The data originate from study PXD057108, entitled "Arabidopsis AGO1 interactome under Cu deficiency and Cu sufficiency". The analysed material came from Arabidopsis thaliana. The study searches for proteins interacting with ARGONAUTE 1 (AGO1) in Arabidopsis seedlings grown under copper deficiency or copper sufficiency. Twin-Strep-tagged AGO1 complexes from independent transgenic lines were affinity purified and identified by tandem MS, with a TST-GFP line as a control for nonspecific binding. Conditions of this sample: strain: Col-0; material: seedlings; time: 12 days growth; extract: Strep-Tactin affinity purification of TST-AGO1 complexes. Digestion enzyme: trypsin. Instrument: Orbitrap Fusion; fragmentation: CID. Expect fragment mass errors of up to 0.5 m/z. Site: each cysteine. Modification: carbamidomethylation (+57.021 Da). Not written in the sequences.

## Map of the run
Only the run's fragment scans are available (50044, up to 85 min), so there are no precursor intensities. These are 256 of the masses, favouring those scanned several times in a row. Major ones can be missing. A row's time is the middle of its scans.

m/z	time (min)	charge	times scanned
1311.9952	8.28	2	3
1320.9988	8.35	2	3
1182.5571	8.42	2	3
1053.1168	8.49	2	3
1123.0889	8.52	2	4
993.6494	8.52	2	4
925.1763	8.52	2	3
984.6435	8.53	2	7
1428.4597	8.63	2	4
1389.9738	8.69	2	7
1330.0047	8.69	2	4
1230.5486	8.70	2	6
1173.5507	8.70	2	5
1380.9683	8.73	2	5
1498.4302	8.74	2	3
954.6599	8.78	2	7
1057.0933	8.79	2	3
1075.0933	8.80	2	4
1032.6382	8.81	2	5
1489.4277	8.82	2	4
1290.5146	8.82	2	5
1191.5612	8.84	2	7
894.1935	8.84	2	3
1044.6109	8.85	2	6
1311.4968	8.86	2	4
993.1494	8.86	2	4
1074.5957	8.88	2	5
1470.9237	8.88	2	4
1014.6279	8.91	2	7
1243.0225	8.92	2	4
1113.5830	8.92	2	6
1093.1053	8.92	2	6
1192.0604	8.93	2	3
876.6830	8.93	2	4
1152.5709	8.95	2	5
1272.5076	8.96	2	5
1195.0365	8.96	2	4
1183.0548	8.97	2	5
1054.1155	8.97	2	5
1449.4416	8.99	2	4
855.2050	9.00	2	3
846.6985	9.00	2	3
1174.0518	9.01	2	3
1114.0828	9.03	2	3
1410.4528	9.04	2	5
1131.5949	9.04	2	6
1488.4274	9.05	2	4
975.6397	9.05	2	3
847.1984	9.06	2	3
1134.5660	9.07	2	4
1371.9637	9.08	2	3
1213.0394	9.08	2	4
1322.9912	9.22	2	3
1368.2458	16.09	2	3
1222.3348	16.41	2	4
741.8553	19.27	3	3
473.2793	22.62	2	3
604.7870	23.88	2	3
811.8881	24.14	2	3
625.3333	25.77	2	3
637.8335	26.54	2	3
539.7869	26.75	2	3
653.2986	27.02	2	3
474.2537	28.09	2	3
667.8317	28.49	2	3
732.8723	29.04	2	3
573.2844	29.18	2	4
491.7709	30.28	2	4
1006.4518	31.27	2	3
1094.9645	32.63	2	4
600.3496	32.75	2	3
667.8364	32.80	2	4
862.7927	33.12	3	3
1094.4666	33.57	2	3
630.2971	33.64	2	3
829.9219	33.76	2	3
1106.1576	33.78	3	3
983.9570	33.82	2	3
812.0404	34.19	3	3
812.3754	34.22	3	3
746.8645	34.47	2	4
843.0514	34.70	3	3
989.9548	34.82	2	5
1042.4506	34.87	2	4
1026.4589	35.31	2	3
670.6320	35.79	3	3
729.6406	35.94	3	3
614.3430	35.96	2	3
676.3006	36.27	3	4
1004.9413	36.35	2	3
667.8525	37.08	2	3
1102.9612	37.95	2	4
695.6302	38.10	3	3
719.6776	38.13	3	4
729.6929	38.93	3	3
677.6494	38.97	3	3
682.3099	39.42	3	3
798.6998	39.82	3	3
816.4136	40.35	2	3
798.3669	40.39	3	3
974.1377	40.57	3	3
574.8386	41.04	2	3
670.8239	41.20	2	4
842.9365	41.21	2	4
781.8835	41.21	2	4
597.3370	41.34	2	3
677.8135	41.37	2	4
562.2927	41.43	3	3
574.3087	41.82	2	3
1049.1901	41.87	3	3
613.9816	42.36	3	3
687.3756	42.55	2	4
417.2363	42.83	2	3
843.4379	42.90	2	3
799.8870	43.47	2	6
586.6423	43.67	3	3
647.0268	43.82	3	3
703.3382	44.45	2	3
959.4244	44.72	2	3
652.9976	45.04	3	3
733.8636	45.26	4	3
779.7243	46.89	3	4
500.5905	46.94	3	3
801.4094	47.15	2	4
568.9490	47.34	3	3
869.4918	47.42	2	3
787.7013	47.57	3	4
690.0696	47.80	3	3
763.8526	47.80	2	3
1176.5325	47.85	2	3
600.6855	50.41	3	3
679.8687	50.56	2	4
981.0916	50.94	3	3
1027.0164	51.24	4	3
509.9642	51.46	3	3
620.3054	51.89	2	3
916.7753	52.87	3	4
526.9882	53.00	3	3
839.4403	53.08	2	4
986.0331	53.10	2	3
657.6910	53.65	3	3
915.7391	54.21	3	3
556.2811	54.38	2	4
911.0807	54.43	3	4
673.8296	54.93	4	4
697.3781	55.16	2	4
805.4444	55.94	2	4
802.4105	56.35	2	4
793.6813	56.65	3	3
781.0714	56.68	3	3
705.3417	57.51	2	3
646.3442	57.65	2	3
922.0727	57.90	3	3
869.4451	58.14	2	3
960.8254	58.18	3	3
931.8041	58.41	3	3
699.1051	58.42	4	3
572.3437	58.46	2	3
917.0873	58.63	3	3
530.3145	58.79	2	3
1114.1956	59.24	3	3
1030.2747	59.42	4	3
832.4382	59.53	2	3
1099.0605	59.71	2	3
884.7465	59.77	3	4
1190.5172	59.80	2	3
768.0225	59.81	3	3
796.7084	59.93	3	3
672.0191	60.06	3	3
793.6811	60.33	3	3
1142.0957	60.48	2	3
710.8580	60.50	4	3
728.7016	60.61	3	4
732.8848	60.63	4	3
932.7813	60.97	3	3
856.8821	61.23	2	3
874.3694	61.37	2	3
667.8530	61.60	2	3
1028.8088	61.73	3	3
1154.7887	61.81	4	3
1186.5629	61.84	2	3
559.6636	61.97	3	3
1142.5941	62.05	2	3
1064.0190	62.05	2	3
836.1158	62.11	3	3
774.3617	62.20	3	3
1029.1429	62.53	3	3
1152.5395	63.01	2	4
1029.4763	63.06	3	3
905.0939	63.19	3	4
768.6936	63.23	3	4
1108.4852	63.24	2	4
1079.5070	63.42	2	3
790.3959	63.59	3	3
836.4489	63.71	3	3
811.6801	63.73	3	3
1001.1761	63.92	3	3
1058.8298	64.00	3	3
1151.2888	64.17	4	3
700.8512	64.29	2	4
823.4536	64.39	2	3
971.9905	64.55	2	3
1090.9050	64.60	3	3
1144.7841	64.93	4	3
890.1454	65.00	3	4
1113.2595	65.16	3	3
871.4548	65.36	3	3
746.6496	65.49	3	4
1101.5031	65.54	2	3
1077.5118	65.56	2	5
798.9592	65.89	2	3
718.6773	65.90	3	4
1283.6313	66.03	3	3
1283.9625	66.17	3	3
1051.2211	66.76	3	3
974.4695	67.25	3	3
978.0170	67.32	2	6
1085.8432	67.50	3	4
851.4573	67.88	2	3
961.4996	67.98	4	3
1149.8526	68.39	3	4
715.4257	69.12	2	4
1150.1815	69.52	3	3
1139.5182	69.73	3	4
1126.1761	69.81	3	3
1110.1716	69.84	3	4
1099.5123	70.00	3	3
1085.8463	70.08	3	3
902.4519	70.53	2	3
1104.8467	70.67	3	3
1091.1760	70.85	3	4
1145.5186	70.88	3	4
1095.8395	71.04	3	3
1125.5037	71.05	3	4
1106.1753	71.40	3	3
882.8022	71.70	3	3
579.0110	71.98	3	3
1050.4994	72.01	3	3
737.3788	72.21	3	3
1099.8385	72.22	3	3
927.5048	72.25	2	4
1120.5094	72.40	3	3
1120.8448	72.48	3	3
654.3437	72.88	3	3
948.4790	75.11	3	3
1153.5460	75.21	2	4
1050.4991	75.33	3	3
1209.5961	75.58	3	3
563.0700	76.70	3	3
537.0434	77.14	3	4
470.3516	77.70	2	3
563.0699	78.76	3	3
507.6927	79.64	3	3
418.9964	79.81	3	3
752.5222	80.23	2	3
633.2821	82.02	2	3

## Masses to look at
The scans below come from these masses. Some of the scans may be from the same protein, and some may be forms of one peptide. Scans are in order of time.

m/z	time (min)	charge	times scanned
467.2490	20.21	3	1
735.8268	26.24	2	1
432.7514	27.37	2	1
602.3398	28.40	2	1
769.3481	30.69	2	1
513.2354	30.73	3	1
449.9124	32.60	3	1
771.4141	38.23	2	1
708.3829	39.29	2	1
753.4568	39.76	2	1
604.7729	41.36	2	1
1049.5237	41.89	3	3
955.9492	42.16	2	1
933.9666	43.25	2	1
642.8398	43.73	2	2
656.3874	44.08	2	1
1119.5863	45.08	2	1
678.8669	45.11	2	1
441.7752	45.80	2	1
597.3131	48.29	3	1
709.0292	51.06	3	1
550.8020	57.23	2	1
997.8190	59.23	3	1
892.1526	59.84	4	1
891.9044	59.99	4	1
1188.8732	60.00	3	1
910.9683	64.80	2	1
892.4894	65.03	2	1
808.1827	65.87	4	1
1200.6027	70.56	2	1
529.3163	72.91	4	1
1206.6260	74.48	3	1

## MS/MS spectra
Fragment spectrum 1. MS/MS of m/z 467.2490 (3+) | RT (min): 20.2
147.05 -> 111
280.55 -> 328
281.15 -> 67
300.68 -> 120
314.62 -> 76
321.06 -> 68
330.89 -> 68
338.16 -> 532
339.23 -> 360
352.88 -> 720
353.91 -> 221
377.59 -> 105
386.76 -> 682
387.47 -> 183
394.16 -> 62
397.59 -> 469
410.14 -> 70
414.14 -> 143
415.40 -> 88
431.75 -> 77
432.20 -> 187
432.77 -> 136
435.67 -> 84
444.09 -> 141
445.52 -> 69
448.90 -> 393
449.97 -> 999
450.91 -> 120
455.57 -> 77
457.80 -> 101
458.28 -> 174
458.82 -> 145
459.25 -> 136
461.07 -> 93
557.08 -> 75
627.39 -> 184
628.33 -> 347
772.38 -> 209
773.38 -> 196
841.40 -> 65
First choice: GRTEIAPDQREK
Probability: 0.99
Protein: Similarity to transcription regulator (Q9FK48)
Fragment assignments: 386.76: y6++; 338.16: y5++; 628.33: b6+; 280.55: y4++; 772.38: y6+; 432.20: y3+; 627.39: b11++; 414.14: y3-H2O+ or y7-NH3++; 444.09: b4+; 147.05: y1+; 314.62: b6++

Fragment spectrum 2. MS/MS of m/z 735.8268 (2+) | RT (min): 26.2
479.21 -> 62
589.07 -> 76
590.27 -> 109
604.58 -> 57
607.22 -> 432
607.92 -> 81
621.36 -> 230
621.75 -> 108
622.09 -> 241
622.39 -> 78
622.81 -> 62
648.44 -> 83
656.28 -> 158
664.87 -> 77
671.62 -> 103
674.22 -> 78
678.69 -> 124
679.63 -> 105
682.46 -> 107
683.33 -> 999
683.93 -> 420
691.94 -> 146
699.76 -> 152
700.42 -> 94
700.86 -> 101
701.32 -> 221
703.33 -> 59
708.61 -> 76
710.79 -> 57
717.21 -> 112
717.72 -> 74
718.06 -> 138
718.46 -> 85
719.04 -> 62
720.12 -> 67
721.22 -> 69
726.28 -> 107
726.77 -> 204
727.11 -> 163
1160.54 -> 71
First choice: no reliable match

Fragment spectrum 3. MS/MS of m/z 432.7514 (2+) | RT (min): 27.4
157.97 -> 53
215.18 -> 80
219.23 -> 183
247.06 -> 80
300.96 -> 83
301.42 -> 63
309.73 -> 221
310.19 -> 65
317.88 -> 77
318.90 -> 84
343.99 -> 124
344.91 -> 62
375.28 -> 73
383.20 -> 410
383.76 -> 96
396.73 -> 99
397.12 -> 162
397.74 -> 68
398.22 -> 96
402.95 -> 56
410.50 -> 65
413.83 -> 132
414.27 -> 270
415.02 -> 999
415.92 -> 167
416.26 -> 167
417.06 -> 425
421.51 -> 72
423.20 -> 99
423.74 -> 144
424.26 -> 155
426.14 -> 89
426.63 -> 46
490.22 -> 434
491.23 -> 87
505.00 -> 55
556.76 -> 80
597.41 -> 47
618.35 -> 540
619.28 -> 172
First choice: VFKDLSR
Probability: 0.95
Protein: ATP-dependent Clp protease proteolytic subunit-related protein 2, chloroplastic (CLPR2, Q9XJ36)
Fragment assignments: 618.35: y5+; 490.22: y4+; 383.20: y6++; 309.73: y5++; 219.23: a2+; 619.28: y5+ isotope; 423.74: p-H2O++; 491.23: y4+ isotope; 247.06: b2+; 157.97: y1-NH3+

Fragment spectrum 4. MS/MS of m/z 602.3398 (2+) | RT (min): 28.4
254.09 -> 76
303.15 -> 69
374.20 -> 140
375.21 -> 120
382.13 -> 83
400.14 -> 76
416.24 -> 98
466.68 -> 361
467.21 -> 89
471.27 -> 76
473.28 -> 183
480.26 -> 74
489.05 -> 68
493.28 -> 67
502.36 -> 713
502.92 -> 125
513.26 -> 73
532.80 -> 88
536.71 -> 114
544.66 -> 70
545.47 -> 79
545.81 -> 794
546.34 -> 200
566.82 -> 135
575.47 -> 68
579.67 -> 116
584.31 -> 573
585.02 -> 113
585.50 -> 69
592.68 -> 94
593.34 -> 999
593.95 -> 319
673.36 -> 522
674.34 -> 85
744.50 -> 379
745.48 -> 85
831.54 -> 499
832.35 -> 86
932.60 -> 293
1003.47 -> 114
First choice: ISATSAAEVAKR
Probability: 0.99
Protein: Similarity to transcription regulator (Q9FK48)
Fragment assignments: 593.34: p-H2O++; 545.81: y11++; 502.36: y10++; 584.31: b7-H2O+ or y5-H2O+; 673.36: y6+; 831.54: y8+; 744.50: y7+; 466.68: y9++; 932.60: y9+; 473.28: y4+; 374.20: y3+; 1003.47: y10+; 536.71: y11-H2O++; 416.24: y8++; 832.35: y8+ isotope; 674.34: y6+ isotope; 745.48: y7+ isotope; 254.09: b3-H2O+; 513.26: b6-H2O+; 303.15: y2+; 493.28: y10-H2O++

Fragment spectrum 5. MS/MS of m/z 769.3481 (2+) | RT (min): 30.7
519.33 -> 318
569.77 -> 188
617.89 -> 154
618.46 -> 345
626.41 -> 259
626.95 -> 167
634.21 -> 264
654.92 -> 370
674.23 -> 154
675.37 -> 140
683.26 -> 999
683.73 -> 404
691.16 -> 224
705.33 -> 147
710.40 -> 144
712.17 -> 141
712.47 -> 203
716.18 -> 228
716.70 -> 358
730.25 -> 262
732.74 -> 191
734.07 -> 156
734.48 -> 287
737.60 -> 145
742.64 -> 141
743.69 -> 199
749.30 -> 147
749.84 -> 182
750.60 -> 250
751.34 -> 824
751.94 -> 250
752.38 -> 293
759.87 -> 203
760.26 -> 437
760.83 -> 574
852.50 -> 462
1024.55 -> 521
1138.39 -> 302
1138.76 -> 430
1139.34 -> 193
First choice: GDNINGDAFDEKSR
Probability: 0.99
Protein: Phospho-2-dehydro-3-deoxyheptonate aldolase 2, chloroplastic (DHS2, Q00218)
Fragment assignments: 683.26: y12++; 760.83: p-H2O++; 1024.55: y9+; 852.50: y7+; 1138.76: y10+; 519.33: y4+; 634.21: y5+; 626.41: y11++; 569.77: y10++

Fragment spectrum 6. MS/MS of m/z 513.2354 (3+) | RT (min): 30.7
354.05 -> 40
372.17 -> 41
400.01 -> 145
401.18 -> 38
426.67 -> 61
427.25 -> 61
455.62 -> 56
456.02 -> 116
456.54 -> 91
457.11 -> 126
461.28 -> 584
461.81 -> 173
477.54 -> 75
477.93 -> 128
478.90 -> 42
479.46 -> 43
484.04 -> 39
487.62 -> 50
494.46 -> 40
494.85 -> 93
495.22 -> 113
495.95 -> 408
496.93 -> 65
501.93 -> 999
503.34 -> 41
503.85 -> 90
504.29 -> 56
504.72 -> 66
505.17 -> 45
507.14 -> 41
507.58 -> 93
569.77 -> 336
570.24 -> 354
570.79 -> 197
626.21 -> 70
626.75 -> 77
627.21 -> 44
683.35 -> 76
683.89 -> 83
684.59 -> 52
First choice: GDNINGDAFDEKSR
Probability: 0.90
Protein: Phospho-2-dehydro-3-deoxyheptonate aldolase 2, chloroplastic (DHS2, Q00218)
Fragment assignments: 570.24: y10++; 400.01: b4+; 456.02: y12+++; 507.58: p-H2O+++; 503.85: y9-H2O++; 683.35: y12++; 401.18: b4+ isotope

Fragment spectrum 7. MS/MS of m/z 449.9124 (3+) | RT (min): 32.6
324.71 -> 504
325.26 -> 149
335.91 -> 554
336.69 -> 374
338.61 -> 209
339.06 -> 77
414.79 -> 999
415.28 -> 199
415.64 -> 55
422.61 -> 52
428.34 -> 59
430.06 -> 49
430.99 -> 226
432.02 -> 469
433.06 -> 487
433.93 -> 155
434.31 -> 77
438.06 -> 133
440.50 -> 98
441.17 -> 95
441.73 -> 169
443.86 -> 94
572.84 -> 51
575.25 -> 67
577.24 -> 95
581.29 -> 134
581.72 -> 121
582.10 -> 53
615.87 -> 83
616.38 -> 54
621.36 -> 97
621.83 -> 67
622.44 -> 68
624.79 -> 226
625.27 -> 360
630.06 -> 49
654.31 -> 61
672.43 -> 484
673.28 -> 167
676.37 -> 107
First choice: VSDKM[Oxidation]VPSELVK
Probability: 0.99
Protein: Phospho-2-dehydro-3-deoxyheptonate aldolase 2, chloroplastic (DHS2, Q00218)
Fragment assignments: 672.43: y6+; 625.27: y11++; 430.99: b8++; 338.61: b6++; 673.28: y6+ isotope; 581.29: y10++; 676.37: b6+; 577.24: b5+; 575.25: y5+

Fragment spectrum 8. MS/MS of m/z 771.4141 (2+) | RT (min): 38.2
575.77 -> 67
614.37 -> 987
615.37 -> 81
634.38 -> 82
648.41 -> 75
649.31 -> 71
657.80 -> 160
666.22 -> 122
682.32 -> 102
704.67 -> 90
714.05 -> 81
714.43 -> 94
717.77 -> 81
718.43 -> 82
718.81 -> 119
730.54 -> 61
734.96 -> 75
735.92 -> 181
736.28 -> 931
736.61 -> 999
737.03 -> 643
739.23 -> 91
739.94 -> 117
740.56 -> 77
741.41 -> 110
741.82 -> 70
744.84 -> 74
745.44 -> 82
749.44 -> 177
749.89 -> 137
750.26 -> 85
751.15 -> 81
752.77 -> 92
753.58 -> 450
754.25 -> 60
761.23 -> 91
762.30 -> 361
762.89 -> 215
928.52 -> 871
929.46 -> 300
First choice: TRQLDGAHVEFLR
Probability: 0.60
Protein: Phospho-2-dehydro-3-deoxyheptonate aldolase 2, chloroplastic (DHS2, Q00218) (or a close relative), if the peptide is right
Fragment assignments: 614.37: b5+; 928.52: y8+; 762.30: p-H2O++; 929.46: y8+ isotope; 615.37: b5+ isotope

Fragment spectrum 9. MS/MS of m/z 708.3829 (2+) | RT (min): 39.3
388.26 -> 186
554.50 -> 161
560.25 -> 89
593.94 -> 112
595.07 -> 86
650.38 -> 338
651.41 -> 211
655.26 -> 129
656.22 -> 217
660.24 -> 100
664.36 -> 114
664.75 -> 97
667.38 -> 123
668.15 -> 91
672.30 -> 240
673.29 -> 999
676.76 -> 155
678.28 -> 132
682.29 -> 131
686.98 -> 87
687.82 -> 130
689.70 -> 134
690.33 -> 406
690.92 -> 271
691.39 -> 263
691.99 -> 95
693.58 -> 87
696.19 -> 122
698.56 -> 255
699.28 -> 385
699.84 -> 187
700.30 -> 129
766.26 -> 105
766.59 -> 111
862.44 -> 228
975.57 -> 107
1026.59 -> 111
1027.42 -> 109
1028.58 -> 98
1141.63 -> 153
First choice: KALQLPDYPDQK
Probability: 0.99
Protein: Phospho-2-dehydro-3-deoxyheptonate aldolase 2, chloroplastic (DHS2, Q00218)
Fragment assignments: 699.28: p-H2O++; 650.38: y5+; 862.44: y7+; 554.50: b5+; 1141.63: b10+; 766.59: b7+; 1026.59: b9+; 975.57: y8+

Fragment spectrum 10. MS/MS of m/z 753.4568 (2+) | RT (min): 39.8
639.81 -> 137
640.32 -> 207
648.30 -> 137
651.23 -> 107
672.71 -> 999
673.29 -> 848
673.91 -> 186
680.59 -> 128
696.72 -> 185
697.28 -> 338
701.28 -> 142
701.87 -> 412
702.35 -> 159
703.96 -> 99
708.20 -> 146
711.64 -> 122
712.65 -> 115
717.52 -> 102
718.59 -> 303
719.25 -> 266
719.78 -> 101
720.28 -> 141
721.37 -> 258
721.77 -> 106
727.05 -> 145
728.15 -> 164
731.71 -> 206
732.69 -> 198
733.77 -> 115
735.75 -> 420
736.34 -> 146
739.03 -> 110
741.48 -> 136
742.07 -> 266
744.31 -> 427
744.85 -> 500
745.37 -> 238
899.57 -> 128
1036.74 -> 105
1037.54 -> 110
First choice: VKELHISSPILAAK
Probability: 0.90
Protein: BTB/POZ domain-containing protein POB1 (POB1, Q9FPW6) (or a close relative)
Fragment assignments: 744.85: p-H2O++; 702.35: b6-H2O+; 899.57: y9+; 1036.74: y10+

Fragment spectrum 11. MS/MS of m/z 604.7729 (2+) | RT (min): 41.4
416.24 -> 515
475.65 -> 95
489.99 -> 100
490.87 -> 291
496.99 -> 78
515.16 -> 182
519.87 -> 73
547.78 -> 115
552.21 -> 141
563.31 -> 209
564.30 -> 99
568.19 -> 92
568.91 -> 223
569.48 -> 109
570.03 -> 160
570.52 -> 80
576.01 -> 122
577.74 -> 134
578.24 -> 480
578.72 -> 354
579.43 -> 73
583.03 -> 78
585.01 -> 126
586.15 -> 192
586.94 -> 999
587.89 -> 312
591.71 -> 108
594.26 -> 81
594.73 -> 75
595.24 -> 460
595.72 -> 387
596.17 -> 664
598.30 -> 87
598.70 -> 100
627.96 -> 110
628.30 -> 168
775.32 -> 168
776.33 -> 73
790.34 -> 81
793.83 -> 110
First choice: EECGGLFPSGR
Probability: 0.90
Protein: BTB/POZ domain-containing protein POB1 (POB1, Q9FPW6)
Fragment assignments: 596.17: p-H2O++; 416.24: y4+; 563.31: y5+; 515.16: b5-H2O+; 628.30: b6-H2O+; 775.32: b7-H2O+; 564.30: y5+ isotope; 790.34: y8+; 776.33: b7-H2O+ isotope

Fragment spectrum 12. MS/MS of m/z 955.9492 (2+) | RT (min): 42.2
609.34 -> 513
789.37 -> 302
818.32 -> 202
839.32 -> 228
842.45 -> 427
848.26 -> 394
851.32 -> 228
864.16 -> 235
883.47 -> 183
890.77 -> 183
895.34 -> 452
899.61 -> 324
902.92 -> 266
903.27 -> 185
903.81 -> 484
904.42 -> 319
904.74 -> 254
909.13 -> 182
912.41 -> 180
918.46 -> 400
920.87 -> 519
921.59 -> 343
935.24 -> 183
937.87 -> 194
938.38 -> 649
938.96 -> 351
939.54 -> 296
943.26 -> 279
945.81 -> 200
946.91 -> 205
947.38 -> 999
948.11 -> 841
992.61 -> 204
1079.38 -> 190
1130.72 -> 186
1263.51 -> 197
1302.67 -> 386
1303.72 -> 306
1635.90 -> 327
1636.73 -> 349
First choice: LPSYRGDNINGDAFDEK
Probability: 0.99
Protein: Phospho-2-dehydro-3-deoxyheptonate aldolase 2, chloroplastic (DHS2, Q00218)
Fragment assignments: 947.38: p-H2O++; 609.34: y5+; 895.34: y8+; 1302.67: b12+; 1636.73: b15+ isotope; 1635.90: b15+; 899.61: y16++; 1303.72: b12+ isotope; 789.37: b7+; 851.32: y15++; 1130.72: b10+; 903.27: b8+

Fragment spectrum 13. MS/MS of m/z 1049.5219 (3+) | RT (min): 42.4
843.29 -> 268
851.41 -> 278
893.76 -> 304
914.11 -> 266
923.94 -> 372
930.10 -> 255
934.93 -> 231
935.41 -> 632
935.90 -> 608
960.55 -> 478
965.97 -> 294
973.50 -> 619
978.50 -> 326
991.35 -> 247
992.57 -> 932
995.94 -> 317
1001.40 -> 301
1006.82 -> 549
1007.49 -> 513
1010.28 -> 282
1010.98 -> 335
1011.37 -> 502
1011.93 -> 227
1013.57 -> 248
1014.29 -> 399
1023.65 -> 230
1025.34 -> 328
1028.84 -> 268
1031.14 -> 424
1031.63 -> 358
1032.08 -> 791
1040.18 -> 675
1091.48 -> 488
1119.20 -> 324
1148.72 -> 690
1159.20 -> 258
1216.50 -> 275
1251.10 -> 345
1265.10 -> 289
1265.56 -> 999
First choice: not identified

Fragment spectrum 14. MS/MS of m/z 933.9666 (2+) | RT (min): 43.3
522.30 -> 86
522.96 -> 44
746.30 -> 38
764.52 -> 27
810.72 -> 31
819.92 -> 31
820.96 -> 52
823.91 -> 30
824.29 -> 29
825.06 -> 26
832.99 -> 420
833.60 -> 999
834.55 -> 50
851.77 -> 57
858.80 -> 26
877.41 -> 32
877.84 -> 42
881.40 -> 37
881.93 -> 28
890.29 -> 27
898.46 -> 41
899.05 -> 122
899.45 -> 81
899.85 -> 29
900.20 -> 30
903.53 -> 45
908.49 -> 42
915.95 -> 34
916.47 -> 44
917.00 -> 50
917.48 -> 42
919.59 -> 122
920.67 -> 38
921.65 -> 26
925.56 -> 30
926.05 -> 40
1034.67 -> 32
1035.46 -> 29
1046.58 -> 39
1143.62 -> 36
First choice: SDPFEEKDGVKLPSYR
Probability: 0.90
Protein: Phospho-2-dehydro-3-deoxyheptonate aldolase 2, chloroplastic (DHS2, Q00218)
Fragment assignments: 833.60: b7+; 832.99: y14++; 919.59: y8+; 522.30: y4+; 834.55: b7+ isotope; 920.67: y8+ isotope; 1034.67: y9+

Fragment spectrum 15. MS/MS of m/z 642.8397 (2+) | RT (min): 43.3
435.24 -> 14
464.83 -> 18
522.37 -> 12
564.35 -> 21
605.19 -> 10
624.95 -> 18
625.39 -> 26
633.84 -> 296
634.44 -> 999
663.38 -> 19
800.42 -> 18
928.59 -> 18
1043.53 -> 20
First choice: QLDGAHVEFLR
Probability: 0.99
Protein: Phospho-2-dehydro-3-deoxyheptonate aldolase 2, chloroplastic (DHS2, Q00218) (or a close relative)
Fragment assignments: 633.84: p-H2O++; 564.35: y4+; 1043.53: y9+; 435.24: y3+

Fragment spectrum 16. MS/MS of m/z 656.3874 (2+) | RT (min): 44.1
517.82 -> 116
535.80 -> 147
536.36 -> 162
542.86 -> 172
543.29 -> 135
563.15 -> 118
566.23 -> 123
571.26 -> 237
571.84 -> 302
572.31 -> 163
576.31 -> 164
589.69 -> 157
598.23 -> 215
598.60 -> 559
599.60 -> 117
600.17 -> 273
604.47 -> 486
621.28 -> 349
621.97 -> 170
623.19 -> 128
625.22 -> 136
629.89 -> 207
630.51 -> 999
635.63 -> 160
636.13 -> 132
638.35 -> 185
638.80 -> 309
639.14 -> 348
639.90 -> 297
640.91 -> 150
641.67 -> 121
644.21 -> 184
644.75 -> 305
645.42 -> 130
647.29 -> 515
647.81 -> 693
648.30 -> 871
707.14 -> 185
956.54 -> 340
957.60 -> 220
First choice: GIANPLGIKVSDK
Probability: 0.99
Protein: Phospho-2-dehydro-3-deoxyheptonate aldolase 2, chloroplastic (DHS2, Q00218)
Fragment assignments: 647.81: p-H2O++; 956.54: y9+; 957.60: y9+ isotope; 576.31: y5+; 535.80: y10++; 566.23: b6+

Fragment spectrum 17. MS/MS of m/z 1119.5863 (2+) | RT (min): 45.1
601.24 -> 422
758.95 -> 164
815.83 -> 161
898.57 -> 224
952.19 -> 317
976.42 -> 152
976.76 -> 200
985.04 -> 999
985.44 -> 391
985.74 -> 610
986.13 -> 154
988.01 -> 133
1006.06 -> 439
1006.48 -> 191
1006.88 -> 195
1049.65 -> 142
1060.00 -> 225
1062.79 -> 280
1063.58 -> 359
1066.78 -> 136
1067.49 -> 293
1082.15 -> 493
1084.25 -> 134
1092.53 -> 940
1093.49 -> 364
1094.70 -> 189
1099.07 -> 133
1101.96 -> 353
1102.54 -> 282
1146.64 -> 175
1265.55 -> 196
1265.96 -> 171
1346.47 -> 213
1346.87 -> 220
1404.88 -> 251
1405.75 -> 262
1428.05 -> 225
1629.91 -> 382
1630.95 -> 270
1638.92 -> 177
First choice: VGIPNQPQPSQPPSPIPANGSR
Probability: 0.90
Protein: Similarity to transcription regulator (Q9FK48)
Fragment assignments: 985.04: y19++; 1092.53: y11+; 601.24: y6+; 1629.91: y16+; 1093.49: y11+ isotope; 1630.95: y16+ isotope; 1405.75: y14+ isotope; 1404.88: y14+; 1428.05: b14+; 898.57: y9+; 1146.64: b11+; 815.83: y16++

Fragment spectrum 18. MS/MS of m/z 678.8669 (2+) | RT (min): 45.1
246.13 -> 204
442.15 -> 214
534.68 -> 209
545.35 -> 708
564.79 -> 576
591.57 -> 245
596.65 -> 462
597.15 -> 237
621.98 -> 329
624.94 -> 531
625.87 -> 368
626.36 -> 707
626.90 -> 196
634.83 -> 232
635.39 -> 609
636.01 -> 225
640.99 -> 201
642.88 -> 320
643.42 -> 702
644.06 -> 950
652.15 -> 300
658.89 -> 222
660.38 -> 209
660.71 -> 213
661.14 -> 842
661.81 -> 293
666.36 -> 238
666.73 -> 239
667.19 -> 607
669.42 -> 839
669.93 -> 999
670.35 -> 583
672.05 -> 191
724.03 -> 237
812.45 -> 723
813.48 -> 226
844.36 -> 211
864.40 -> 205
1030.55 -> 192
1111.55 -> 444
First choice: GLRDAIADGIEAR
Probability: 0.99
Protein: Alanine aminotransferase 1, mitochondrial (ALAAT1, F4I7I0)
Fragment assignments: 669.93: p-H2O++; 812.45: b8+; 545.35: y5+; 626.36: b6+; 1111.55: b11+; 813.48: b8+ isotope; 442.15: b4+; 844.36: y8+; 660.38: y6+; 246.13: y2+; 1030.55: y10+

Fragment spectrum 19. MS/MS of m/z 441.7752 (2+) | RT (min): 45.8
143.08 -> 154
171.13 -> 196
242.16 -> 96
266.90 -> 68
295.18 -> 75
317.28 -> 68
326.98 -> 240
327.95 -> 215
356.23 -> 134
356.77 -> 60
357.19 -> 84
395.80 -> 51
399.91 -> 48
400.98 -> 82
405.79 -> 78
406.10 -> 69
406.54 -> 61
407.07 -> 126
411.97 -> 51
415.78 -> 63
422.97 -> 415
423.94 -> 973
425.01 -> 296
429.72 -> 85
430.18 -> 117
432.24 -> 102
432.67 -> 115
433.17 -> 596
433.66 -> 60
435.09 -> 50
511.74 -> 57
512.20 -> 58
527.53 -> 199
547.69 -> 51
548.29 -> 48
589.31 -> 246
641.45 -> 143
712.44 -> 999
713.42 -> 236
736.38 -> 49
First choice: GIANPLGIK
Probability: 0.99
Protein: Phospho-2-dehydro-3-deoxyheptonate aldolase 2, chloroplastic (DHS2, Q00218) (or a close relative)
Fragment assignments: 712.44: y7+; 433.17: p-H2O++; 713.42: y7+ isotope; 171.13: b2+; 143.08: a2+; 641.45: y6+; 356.23: b4+; 430.18: y4+; 242.16: b3+; 317.28: y3+; 356.77: y7++; 736.38: b8+; 548.29: b6-H2O+

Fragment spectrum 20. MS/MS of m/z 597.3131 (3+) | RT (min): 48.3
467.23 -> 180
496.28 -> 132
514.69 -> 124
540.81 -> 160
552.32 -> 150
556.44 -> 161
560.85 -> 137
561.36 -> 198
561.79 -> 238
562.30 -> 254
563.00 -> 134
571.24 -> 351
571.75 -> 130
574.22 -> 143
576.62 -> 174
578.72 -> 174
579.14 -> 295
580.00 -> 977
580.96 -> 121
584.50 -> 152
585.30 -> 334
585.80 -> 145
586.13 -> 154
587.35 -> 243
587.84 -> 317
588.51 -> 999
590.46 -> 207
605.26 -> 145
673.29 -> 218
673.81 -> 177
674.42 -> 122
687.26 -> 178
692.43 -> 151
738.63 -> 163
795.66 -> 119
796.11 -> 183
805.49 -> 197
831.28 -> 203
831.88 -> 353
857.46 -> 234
First choice: KADAGDEAVKLSPWFR
Probability: 0.99
Protein: Isopentenyl-diphosphate Delta-isomerase I, chloroplastic (IPP1, Q38929)
Fragment assignments: 831.88: y15++; 857.46: b9+; 805.49: y6+; 796.11: y14++; 687.26: b7+; 738.63: y13++; 692.43: y5+; 552.32: y9++; 605.26: y4+

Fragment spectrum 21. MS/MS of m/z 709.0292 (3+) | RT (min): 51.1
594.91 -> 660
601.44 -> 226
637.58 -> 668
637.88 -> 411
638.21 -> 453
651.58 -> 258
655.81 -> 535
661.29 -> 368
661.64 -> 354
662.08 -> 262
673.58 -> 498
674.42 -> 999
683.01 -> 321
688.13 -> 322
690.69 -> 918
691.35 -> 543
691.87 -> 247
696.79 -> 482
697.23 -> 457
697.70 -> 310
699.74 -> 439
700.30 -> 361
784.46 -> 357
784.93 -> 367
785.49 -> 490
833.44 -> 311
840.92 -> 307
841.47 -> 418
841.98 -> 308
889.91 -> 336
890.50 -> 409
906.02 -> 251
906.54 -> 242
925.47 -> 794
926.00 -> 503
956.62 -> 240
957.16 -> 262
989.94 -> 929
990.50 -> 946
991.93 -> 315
First choice: no reliable match

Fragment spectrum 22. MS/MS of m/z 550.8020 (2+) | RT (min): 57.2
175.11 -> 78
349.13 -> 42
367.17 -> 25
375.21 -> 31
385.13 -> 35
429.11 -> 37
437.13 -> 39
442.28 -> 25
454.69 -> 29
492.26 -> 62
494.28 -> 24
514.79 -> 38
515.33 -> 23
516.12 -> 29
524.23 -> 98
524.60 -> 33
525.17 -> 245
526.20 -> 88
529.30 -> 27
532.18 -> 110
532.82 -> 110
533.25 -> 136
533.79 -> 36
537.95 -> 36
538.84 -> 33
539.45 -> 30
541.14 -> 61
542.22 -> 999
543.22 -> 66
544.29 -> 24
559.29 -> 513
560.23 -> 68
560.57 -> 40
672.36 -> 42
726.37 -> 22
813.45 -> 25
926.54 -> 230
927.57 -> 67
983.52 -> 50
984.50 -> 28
First choice: LGSGNLPSSIGV
Probability: 0.99
Protein: Phospho-2-dehydro-3-deoxyheptonate aldolase 2, chloroplastic (DHS2, Q00218)
Fragment assignments: 559.29: y6+; 525.17: b6-NH3+; 926.54: b10+; 524.23: b6-H2O+; 526.20: b6-NH3+ isotope; 175.11: y2+; 560.23: y6+ isotope; 927.57: b10+ isotope; 983.52: b11+; 672.36: y7+; 429.11: b5+; 375.21: y4+; 984.50: b11+ isotope; 813.45: b9+; 726.37: b8+

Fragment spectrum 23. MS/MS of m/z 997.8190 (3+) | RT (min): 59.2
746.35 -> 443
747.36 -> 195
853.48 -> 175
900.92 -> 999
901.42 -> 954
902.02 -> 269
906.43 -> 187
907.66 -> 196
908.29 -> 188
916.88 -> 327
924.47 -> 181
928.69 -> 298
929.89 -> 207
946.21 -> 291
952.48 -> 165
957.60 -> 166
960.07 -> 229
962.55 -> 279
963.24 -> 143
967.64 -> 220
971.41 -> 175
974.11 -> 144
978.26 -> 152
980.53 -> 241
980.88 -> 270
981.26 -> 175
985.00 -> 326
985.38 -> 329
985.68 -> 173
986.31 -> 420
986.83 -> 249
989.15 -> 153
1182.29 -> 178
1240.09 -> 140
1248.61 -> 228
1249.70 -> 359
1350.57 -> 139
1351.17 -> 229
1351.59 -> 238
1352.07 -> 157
First choice: QYPGGQYVELGPDIVEPHSYYPATPGR at M+1
Probability: 0.40
Protein: AT4G01090 protein (At4g01090, Q9M155), if the peptide is right
Fragment assignments: 900.92: y25+++; 985.38: y18++; 928.69: y17++; 906.43: y8-H2O+; 924.47: y8+; 1350.57: y25++

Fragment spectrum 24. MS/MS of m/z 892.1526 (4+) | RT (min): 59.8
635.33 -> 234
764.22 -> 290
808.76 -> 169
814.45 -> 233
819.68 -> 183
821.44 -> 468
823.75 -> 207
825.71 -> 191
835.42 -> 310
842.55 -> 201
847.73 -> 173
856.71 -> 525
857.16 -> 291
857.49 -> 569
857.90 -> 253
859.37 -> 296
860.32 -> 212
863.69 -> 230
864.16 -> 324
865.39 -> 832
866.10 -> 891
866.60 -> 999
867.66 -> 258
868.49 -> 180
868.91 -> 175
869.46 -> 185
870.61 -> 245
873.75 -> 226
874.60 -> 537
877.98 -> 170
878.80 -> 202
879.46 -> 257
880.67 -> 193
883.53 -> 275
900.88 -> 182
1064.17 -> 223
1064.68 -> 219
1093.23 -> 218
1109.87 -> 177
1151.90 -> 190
First choice: AFFDVHDQEGSFPGGVHLEMTGQNVTECVGGSR at M+1
Probability: 0.45
Lower-ranked matches: AFFDVHDQ[Deamidated]EGSFPGGVHLEMTGQNVTECVGGSR (confidence 0.15); AFFDVHDQEGSFPGGVHLEMTGQN[Deamidated]VTECVGGSR (confidence 0.05); AFFDVHDQEGSFPGGVHLEMTGQ[Deamidated]NVTECVGGSR (confidence 0.05)
Protein: Phospho-2-dehydro-3-deoxyheptonate aldolase 2, chloroplastic (DHS2, Q00218), if the peptide is right
Fragment assignments, taking the likeliest candidate: 865.39: y8+; 764.22: y7+; 635.33: y6+; 814.45: b7-H2O+; 1093.23: y21++; 1151.90: b21++; 869.46: y16++ or y25+++

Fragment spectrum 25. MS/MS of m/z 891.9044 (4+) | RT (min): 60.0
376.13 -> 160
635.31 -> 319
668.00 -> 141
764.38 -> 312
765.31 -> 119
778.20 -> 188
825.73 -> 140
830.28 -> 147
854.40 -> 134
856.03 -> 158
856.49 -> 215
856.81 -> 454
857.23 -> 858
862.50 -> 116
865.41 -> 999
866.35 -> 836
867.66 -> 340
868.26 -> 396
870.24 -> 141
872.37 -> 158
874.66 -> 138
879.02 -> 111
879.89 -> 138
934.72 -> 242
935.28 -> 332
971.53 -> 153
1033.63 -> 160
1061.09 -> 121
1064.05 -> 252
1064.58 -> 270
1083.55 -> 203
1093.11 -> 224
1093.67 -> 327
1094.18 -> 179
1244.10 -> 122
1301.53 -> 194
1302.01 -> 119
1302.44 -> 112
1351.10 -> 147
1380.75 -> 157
First choice: AFFDVHDQEGSFPGGVHLEMTGQNVTECVGGSR
Probability: 0.90
Protein: Phospho-2-dehydro-3-deoxyheptonate aldolase 2, chloroplastic (DHS2, Q00218)
Fragment assignments: 865.41: y8+; 867.66: b24+++; 635.31: y6+; 764.38: y7+; 1064.05: b29+++; 934.72: b26+++; 1093.11: y21++; 1301.53: b24++; 778.20: y22+++; 376.13: y4+; 1380.75: b12+; 1351.10: b25++; 1244.10: b23++; 765.31: y7+ isotope

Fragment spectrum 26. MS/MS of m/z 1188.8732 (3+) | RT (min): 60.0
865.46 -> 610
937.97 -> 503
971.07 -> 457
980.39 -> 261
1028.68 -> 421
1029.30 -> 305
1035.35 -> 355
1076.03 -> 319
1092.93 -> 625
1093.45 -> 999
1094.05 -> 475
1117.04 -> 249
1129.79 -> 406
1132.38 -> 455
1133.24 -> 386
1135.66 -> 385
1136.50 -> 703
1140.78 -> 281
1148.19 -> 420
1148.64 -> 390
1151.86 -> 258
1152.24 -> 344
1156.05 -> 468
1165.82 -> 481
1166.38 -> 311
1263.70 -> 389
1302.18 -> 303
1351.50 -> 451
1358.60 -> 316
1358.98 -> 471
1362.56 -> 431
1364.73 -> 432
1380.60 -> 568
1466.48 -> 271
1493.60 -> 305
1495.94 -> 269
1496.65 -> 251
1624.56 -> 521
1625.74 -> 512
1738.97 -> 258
The same neutral mass as scan 25, at another charge and at about the same time. The peaks in common include that scan's b12+, y8+ and y21++.
First choice: AFFDVHDQEGSFPGGVHLEMTGQNVTECVGGSR
Probability: 0.90
Protein: Phospho-2-dehydro-3-deoxyheptonate aldolase 2, chloroplastic (DHS2, Q00218)
Fragment assignments: 1093.45: y21++; 865.46: y8+; 1380.60: b12+; 937.97: y17++; 971.07: b18++; 1364.73: y13+; 1263.70: y12+; 1493.60: y28++; 1495.94: y14+; 1151.86: b21++

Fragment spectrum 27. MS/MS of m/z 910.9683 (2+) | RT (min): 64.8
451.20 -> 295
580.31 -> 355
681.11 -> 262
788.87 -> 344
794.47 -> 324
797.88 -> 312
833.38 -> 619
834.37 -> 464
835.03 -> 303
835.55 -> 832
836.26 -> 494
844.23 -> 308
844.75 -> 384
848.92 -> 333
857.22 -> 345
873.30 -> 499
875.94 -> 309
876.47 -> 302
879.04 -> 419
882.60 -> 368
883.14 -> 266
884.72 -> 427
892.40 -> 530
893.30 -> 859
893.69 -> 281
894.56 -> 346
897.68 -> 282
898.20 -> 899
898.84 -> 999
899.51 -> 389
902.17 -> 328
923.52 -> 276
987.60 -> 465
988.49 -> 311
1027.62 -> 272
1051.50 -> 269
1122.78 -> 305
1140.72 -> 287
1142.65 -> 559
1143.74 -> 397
First choice: ILVEEDAQELTELYR
Probability: 0.99
Protein: Protein IN CHLOROPLAST ATPASE BIOGENESIS, chloroplastic (PAB, Q94JY0)
Fragment assignments: 580.31: y4+; 902.17: p-H2O++; 794.47: y6+; 797.88: y13++; 1122.78: y9+; 451.20: y3+; 1140.72: b10+; 923.52: y7+; 1027.62: b9+; 1051.50: y8+; 681.11: y5+ or b6-H2O+

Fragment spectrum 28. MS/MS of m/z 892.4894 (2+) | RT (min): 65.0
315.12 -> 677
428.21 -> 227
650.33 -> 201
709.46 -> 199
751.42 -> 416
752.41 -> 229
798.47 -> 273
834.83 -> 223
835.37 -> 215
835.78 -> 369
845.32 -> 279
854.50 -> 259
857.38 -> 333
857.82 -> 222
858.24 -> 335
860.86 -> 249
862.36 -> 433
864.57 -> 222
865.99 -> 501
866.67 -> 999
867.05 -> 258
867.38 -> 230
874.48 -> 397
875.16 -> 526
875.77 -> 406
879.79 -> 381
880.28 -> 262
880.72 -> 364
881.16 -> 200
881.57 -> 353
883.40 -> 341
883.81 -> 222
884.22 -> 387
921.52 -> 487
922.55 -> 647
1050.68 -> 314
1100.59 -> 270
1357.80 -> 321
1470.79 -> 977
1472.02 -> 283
First choice: TVLNRVNTFTNITYK
Probability: 0.35
Protein: Mannan endo-1,4-beta-mannosidase 6 (MAN6, Q9LZV3), if the peptide is right
Fragment assignments: 1470.79: y12+; 883.40: p-H2O++; 428.21: b4+

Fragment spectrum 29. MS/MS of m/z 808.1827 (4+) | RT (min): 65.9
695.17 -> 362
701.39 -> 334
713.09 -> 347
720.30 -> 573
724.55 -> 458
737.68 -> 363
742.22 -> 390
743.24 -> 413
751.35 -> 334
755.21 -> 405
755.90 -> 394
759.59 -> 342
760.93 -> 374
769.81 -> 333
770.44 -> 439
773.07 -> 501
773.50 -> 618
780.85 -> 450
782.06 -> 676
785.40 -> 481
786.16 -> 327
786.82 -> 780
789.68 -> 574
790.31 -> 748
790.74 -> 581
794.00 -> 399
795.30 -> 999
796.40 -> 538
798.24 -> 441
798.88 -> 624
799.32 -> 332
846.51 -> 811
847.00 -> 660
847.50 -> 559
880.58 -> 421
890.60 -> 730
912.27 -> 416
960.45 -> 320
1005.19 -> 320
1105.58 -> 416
First choice: no reliable match

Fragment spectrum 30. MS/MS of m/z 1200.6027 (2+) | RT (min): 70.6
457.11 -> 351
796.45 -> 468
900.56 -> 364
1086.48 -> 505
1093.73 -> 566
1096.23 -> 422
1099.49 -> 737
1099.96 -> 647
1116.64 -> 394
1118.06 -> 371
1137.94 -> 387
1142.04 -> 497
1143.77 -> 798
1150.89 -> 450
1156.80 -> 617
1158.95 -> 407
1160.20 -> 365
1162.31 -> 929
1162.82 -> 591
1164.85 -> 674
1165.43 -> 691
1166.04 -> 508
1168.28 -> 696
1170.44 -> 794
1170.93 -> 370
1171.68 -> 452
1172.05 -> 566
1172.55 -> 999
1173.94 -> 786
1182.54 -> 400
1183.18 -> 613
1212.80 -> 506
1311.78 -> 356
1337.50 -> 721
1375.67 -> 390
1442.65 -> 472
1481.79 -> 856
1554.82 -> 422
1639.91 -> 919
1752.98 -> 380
First choice: DSPYNALGTGLVYTSDVGLVSSGK
Probability: 0.90
Protein: Leucine-rich repeat protein kinase family protein (SIF3, F4IB63)
Fragment assignments: 1639.91: y17+; 1481.79: y15+; 1099.96: y22++; 1212.80: y12+; 1752.98: y18+; 1311.78: y13+

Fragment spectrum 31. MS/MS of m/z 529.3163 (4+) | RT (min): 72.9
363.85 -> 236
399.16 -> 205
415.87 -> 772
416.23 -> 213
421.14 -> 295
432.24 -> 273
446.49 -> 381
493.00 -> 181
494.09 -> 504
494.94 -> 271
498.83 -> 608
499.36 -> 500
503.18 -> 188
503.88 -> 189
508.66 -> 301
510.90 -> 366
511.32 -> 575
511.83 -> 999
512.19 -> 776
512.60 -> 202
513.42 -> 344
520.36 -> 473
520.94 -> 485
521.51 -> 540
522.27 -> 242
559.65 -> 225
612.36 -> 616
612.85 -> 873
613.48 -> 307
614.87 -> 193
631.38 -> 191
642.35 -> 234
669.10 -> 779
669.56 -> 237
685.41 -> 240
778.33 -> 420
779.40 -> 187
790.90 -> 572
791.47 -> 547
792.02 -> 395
First choice: TGDFIPFINILELRPLKK
Probability: 0.90
Protein: Leucine-rich repeat protein kinase family protein (SIF3, F4IB63)
Fragment assignments: 612.85: y10++; 669.10: y11++; 790.90: y13++; 778.33: b7+; 421.14: b4+; 631.38: b6+; 503.18: b9++; 779.40: b7+ isotope

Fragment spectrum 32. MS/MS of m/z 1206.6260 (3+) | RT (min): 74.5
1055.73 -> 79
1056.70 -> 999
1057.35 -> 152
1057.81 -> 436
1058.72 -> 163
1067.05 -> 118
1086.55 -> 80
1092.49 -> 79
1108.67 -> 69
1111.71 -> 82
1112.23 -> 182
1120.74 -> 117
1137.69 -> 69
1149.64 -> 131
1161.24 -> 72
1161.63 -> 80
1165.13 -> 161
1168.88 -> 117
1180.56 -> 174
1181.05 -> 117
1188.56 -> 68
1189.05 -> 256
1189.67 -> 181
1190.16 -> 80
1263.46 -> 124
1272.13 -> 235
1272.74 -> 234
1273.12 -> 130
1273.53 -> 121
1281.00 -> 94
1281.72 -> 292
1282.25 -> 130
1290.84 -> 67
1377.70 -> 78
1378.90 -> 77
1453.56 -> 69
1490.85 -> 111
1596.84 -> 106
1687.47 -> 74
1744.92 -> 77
First choice: ALQLPDYPDQKDVDSVLQTLSSFPPIVFAGEAR at M+1
Probability: 0.60
Protein: Phospho-2-dehydro-3-deoxyheptonate aldolase 2, chloroplastic (DHS2, Q00218), if the peptide is right
Fragment assignments: 1056.70: y10+; 1272.13: b23-H2O++; 1120.74: b20++; 1490.85: y14+; 1281.00: b23++; 1111.71: b20-H2O++; 1377.70: y13+; 1378.90: y13+ isotope; 1290.84: y12+

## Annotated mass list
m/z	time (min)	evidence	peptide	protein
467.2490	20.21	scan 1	GRTEIAPDQREK	Similarity to transcription regulator (Q9FK48)
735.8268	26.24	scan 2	unknown	-
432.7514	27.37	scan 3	VFKDLSR	CLPR2
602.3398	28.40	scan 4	ISATSAAEVAKR	Similarity to transcription regulator (Q9FK48)
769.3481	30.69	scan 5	GDNINGDAFDEKSR	DHS2
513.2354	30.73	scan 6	GDNINGDAFDEKSR	DHS2
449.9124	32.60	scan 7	VSDKM[Oxidation]VPSELVK	DHS2
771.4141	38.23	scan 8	TRQLDGAHVEFLR (uncertain)	DHS2 (or a close relative), if the peptide is right
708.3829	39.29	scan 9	KALQLPDYPDQK	DHS2
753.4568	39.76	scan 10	VKELHISSPILAAK	POB1 (or a close relative)
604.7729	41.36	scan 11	EECGGLFPSGR	POB1
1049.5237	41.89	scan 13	unknown	-
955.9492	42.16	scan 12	LPSYRGDNINGDAFDEK	DHS2
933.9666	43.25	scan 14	SDPFEEKDGVKLPSYR	DHS2
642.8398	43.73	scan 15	QLDGAHVEFLR	DHS2 (or a close relative)
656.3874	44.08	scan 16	GIANPLGIKVSDK	DHS2
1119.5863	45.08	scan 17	VGIPNQPQPSQPPSPIPANGSR	Similarity to transcription regulator (Q9FK48)
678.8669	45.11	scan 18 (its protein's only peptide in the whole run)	GLRDAIADGIEAR	ALAAT1 (rests on one peptide)
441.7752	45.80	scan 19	GIANPLGIK	DHS2 (or a close relative)
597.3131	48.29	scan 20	KADAGDEAVKLSPWFR	IPP1
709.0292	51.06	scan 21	unknown	-
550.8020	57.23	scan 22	LGSGNLPSSIGV	DHS2
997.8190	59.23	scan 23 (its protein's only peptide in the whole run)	QYPGGQYVELGPDIVEPHSYYPATPGR at M+1 (only a guess)	AT4G01090 protein (Q9M155), if the peptide is right (rests on one peptide)
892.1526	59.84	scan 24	AFFDVHDQEGSFPGGVHLEMTGQNVTECVGGSR at M+1 (only a guess)	DHS2, if the peptide is right
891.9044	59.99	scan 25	AFFDVHDQEGSFPGGVHLEMTGQNVTECVGGSR	DHS2
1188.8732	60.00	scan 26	AFFDVHDQEGSFPGGVHLEMTGQNVTECVGGSR	DHS2
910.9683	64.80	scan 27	ILVEEDAQELTELYR	PAB
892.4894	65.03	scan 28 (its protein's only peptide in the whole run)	TVLNRVNTFTNITYK (only a guess)	MAN6, if the peptide is right (rests on one peptide)
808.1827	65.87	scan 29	unknown	-
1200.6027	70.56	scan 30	DSPYNALGTGLVYTSDVGLVSSGK	SIF3
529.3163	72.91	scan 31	TGDFIPFINILELRPLKK	SIF3
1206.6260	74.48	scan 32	ALQLPDYPDQKDVDSVLQTLSSFPPIVFAGEAR at M+1 (uncertain)	DHS2, if the peptide is right

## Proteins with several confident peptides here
- Scans 1, 4 and 17: 3 peptides of Similarity to transcription regulator (Q9FK48). These scans cover residues 384-417 and 490-501 of its 889 residues.
- Scans 5, 6, 7, 9, 12, 14, 15, 16, 19, 22, 25 and 26: 10 peptides of Phospho-2-dehydro-3-deoxyheptonate aldolase 2, chloroplastic (DHS2, Q00218). These scans cover residues 61-72, 165-194, 318-349, 424-456 and 496-507 of its 507 residues. 2 of the peptides could also come from a close relative. Scans 8, 24 and 32 may belong here too.
- Scans 10 and 11: 2 peptides of BTB/POZ domain-containing protein POB1 (POB1, Q9FPW6). These scans cover residues 153-166 and 435-445 of its 561 residues. 1 of the peptides could also come from a close relative.
- Scans 30 and 31: 2 peptides of Leucine-rich repeat protein kinase family protein (SIF3, F4IB63). These scans cover residues 37-60 and 157-174 of its 884 residues.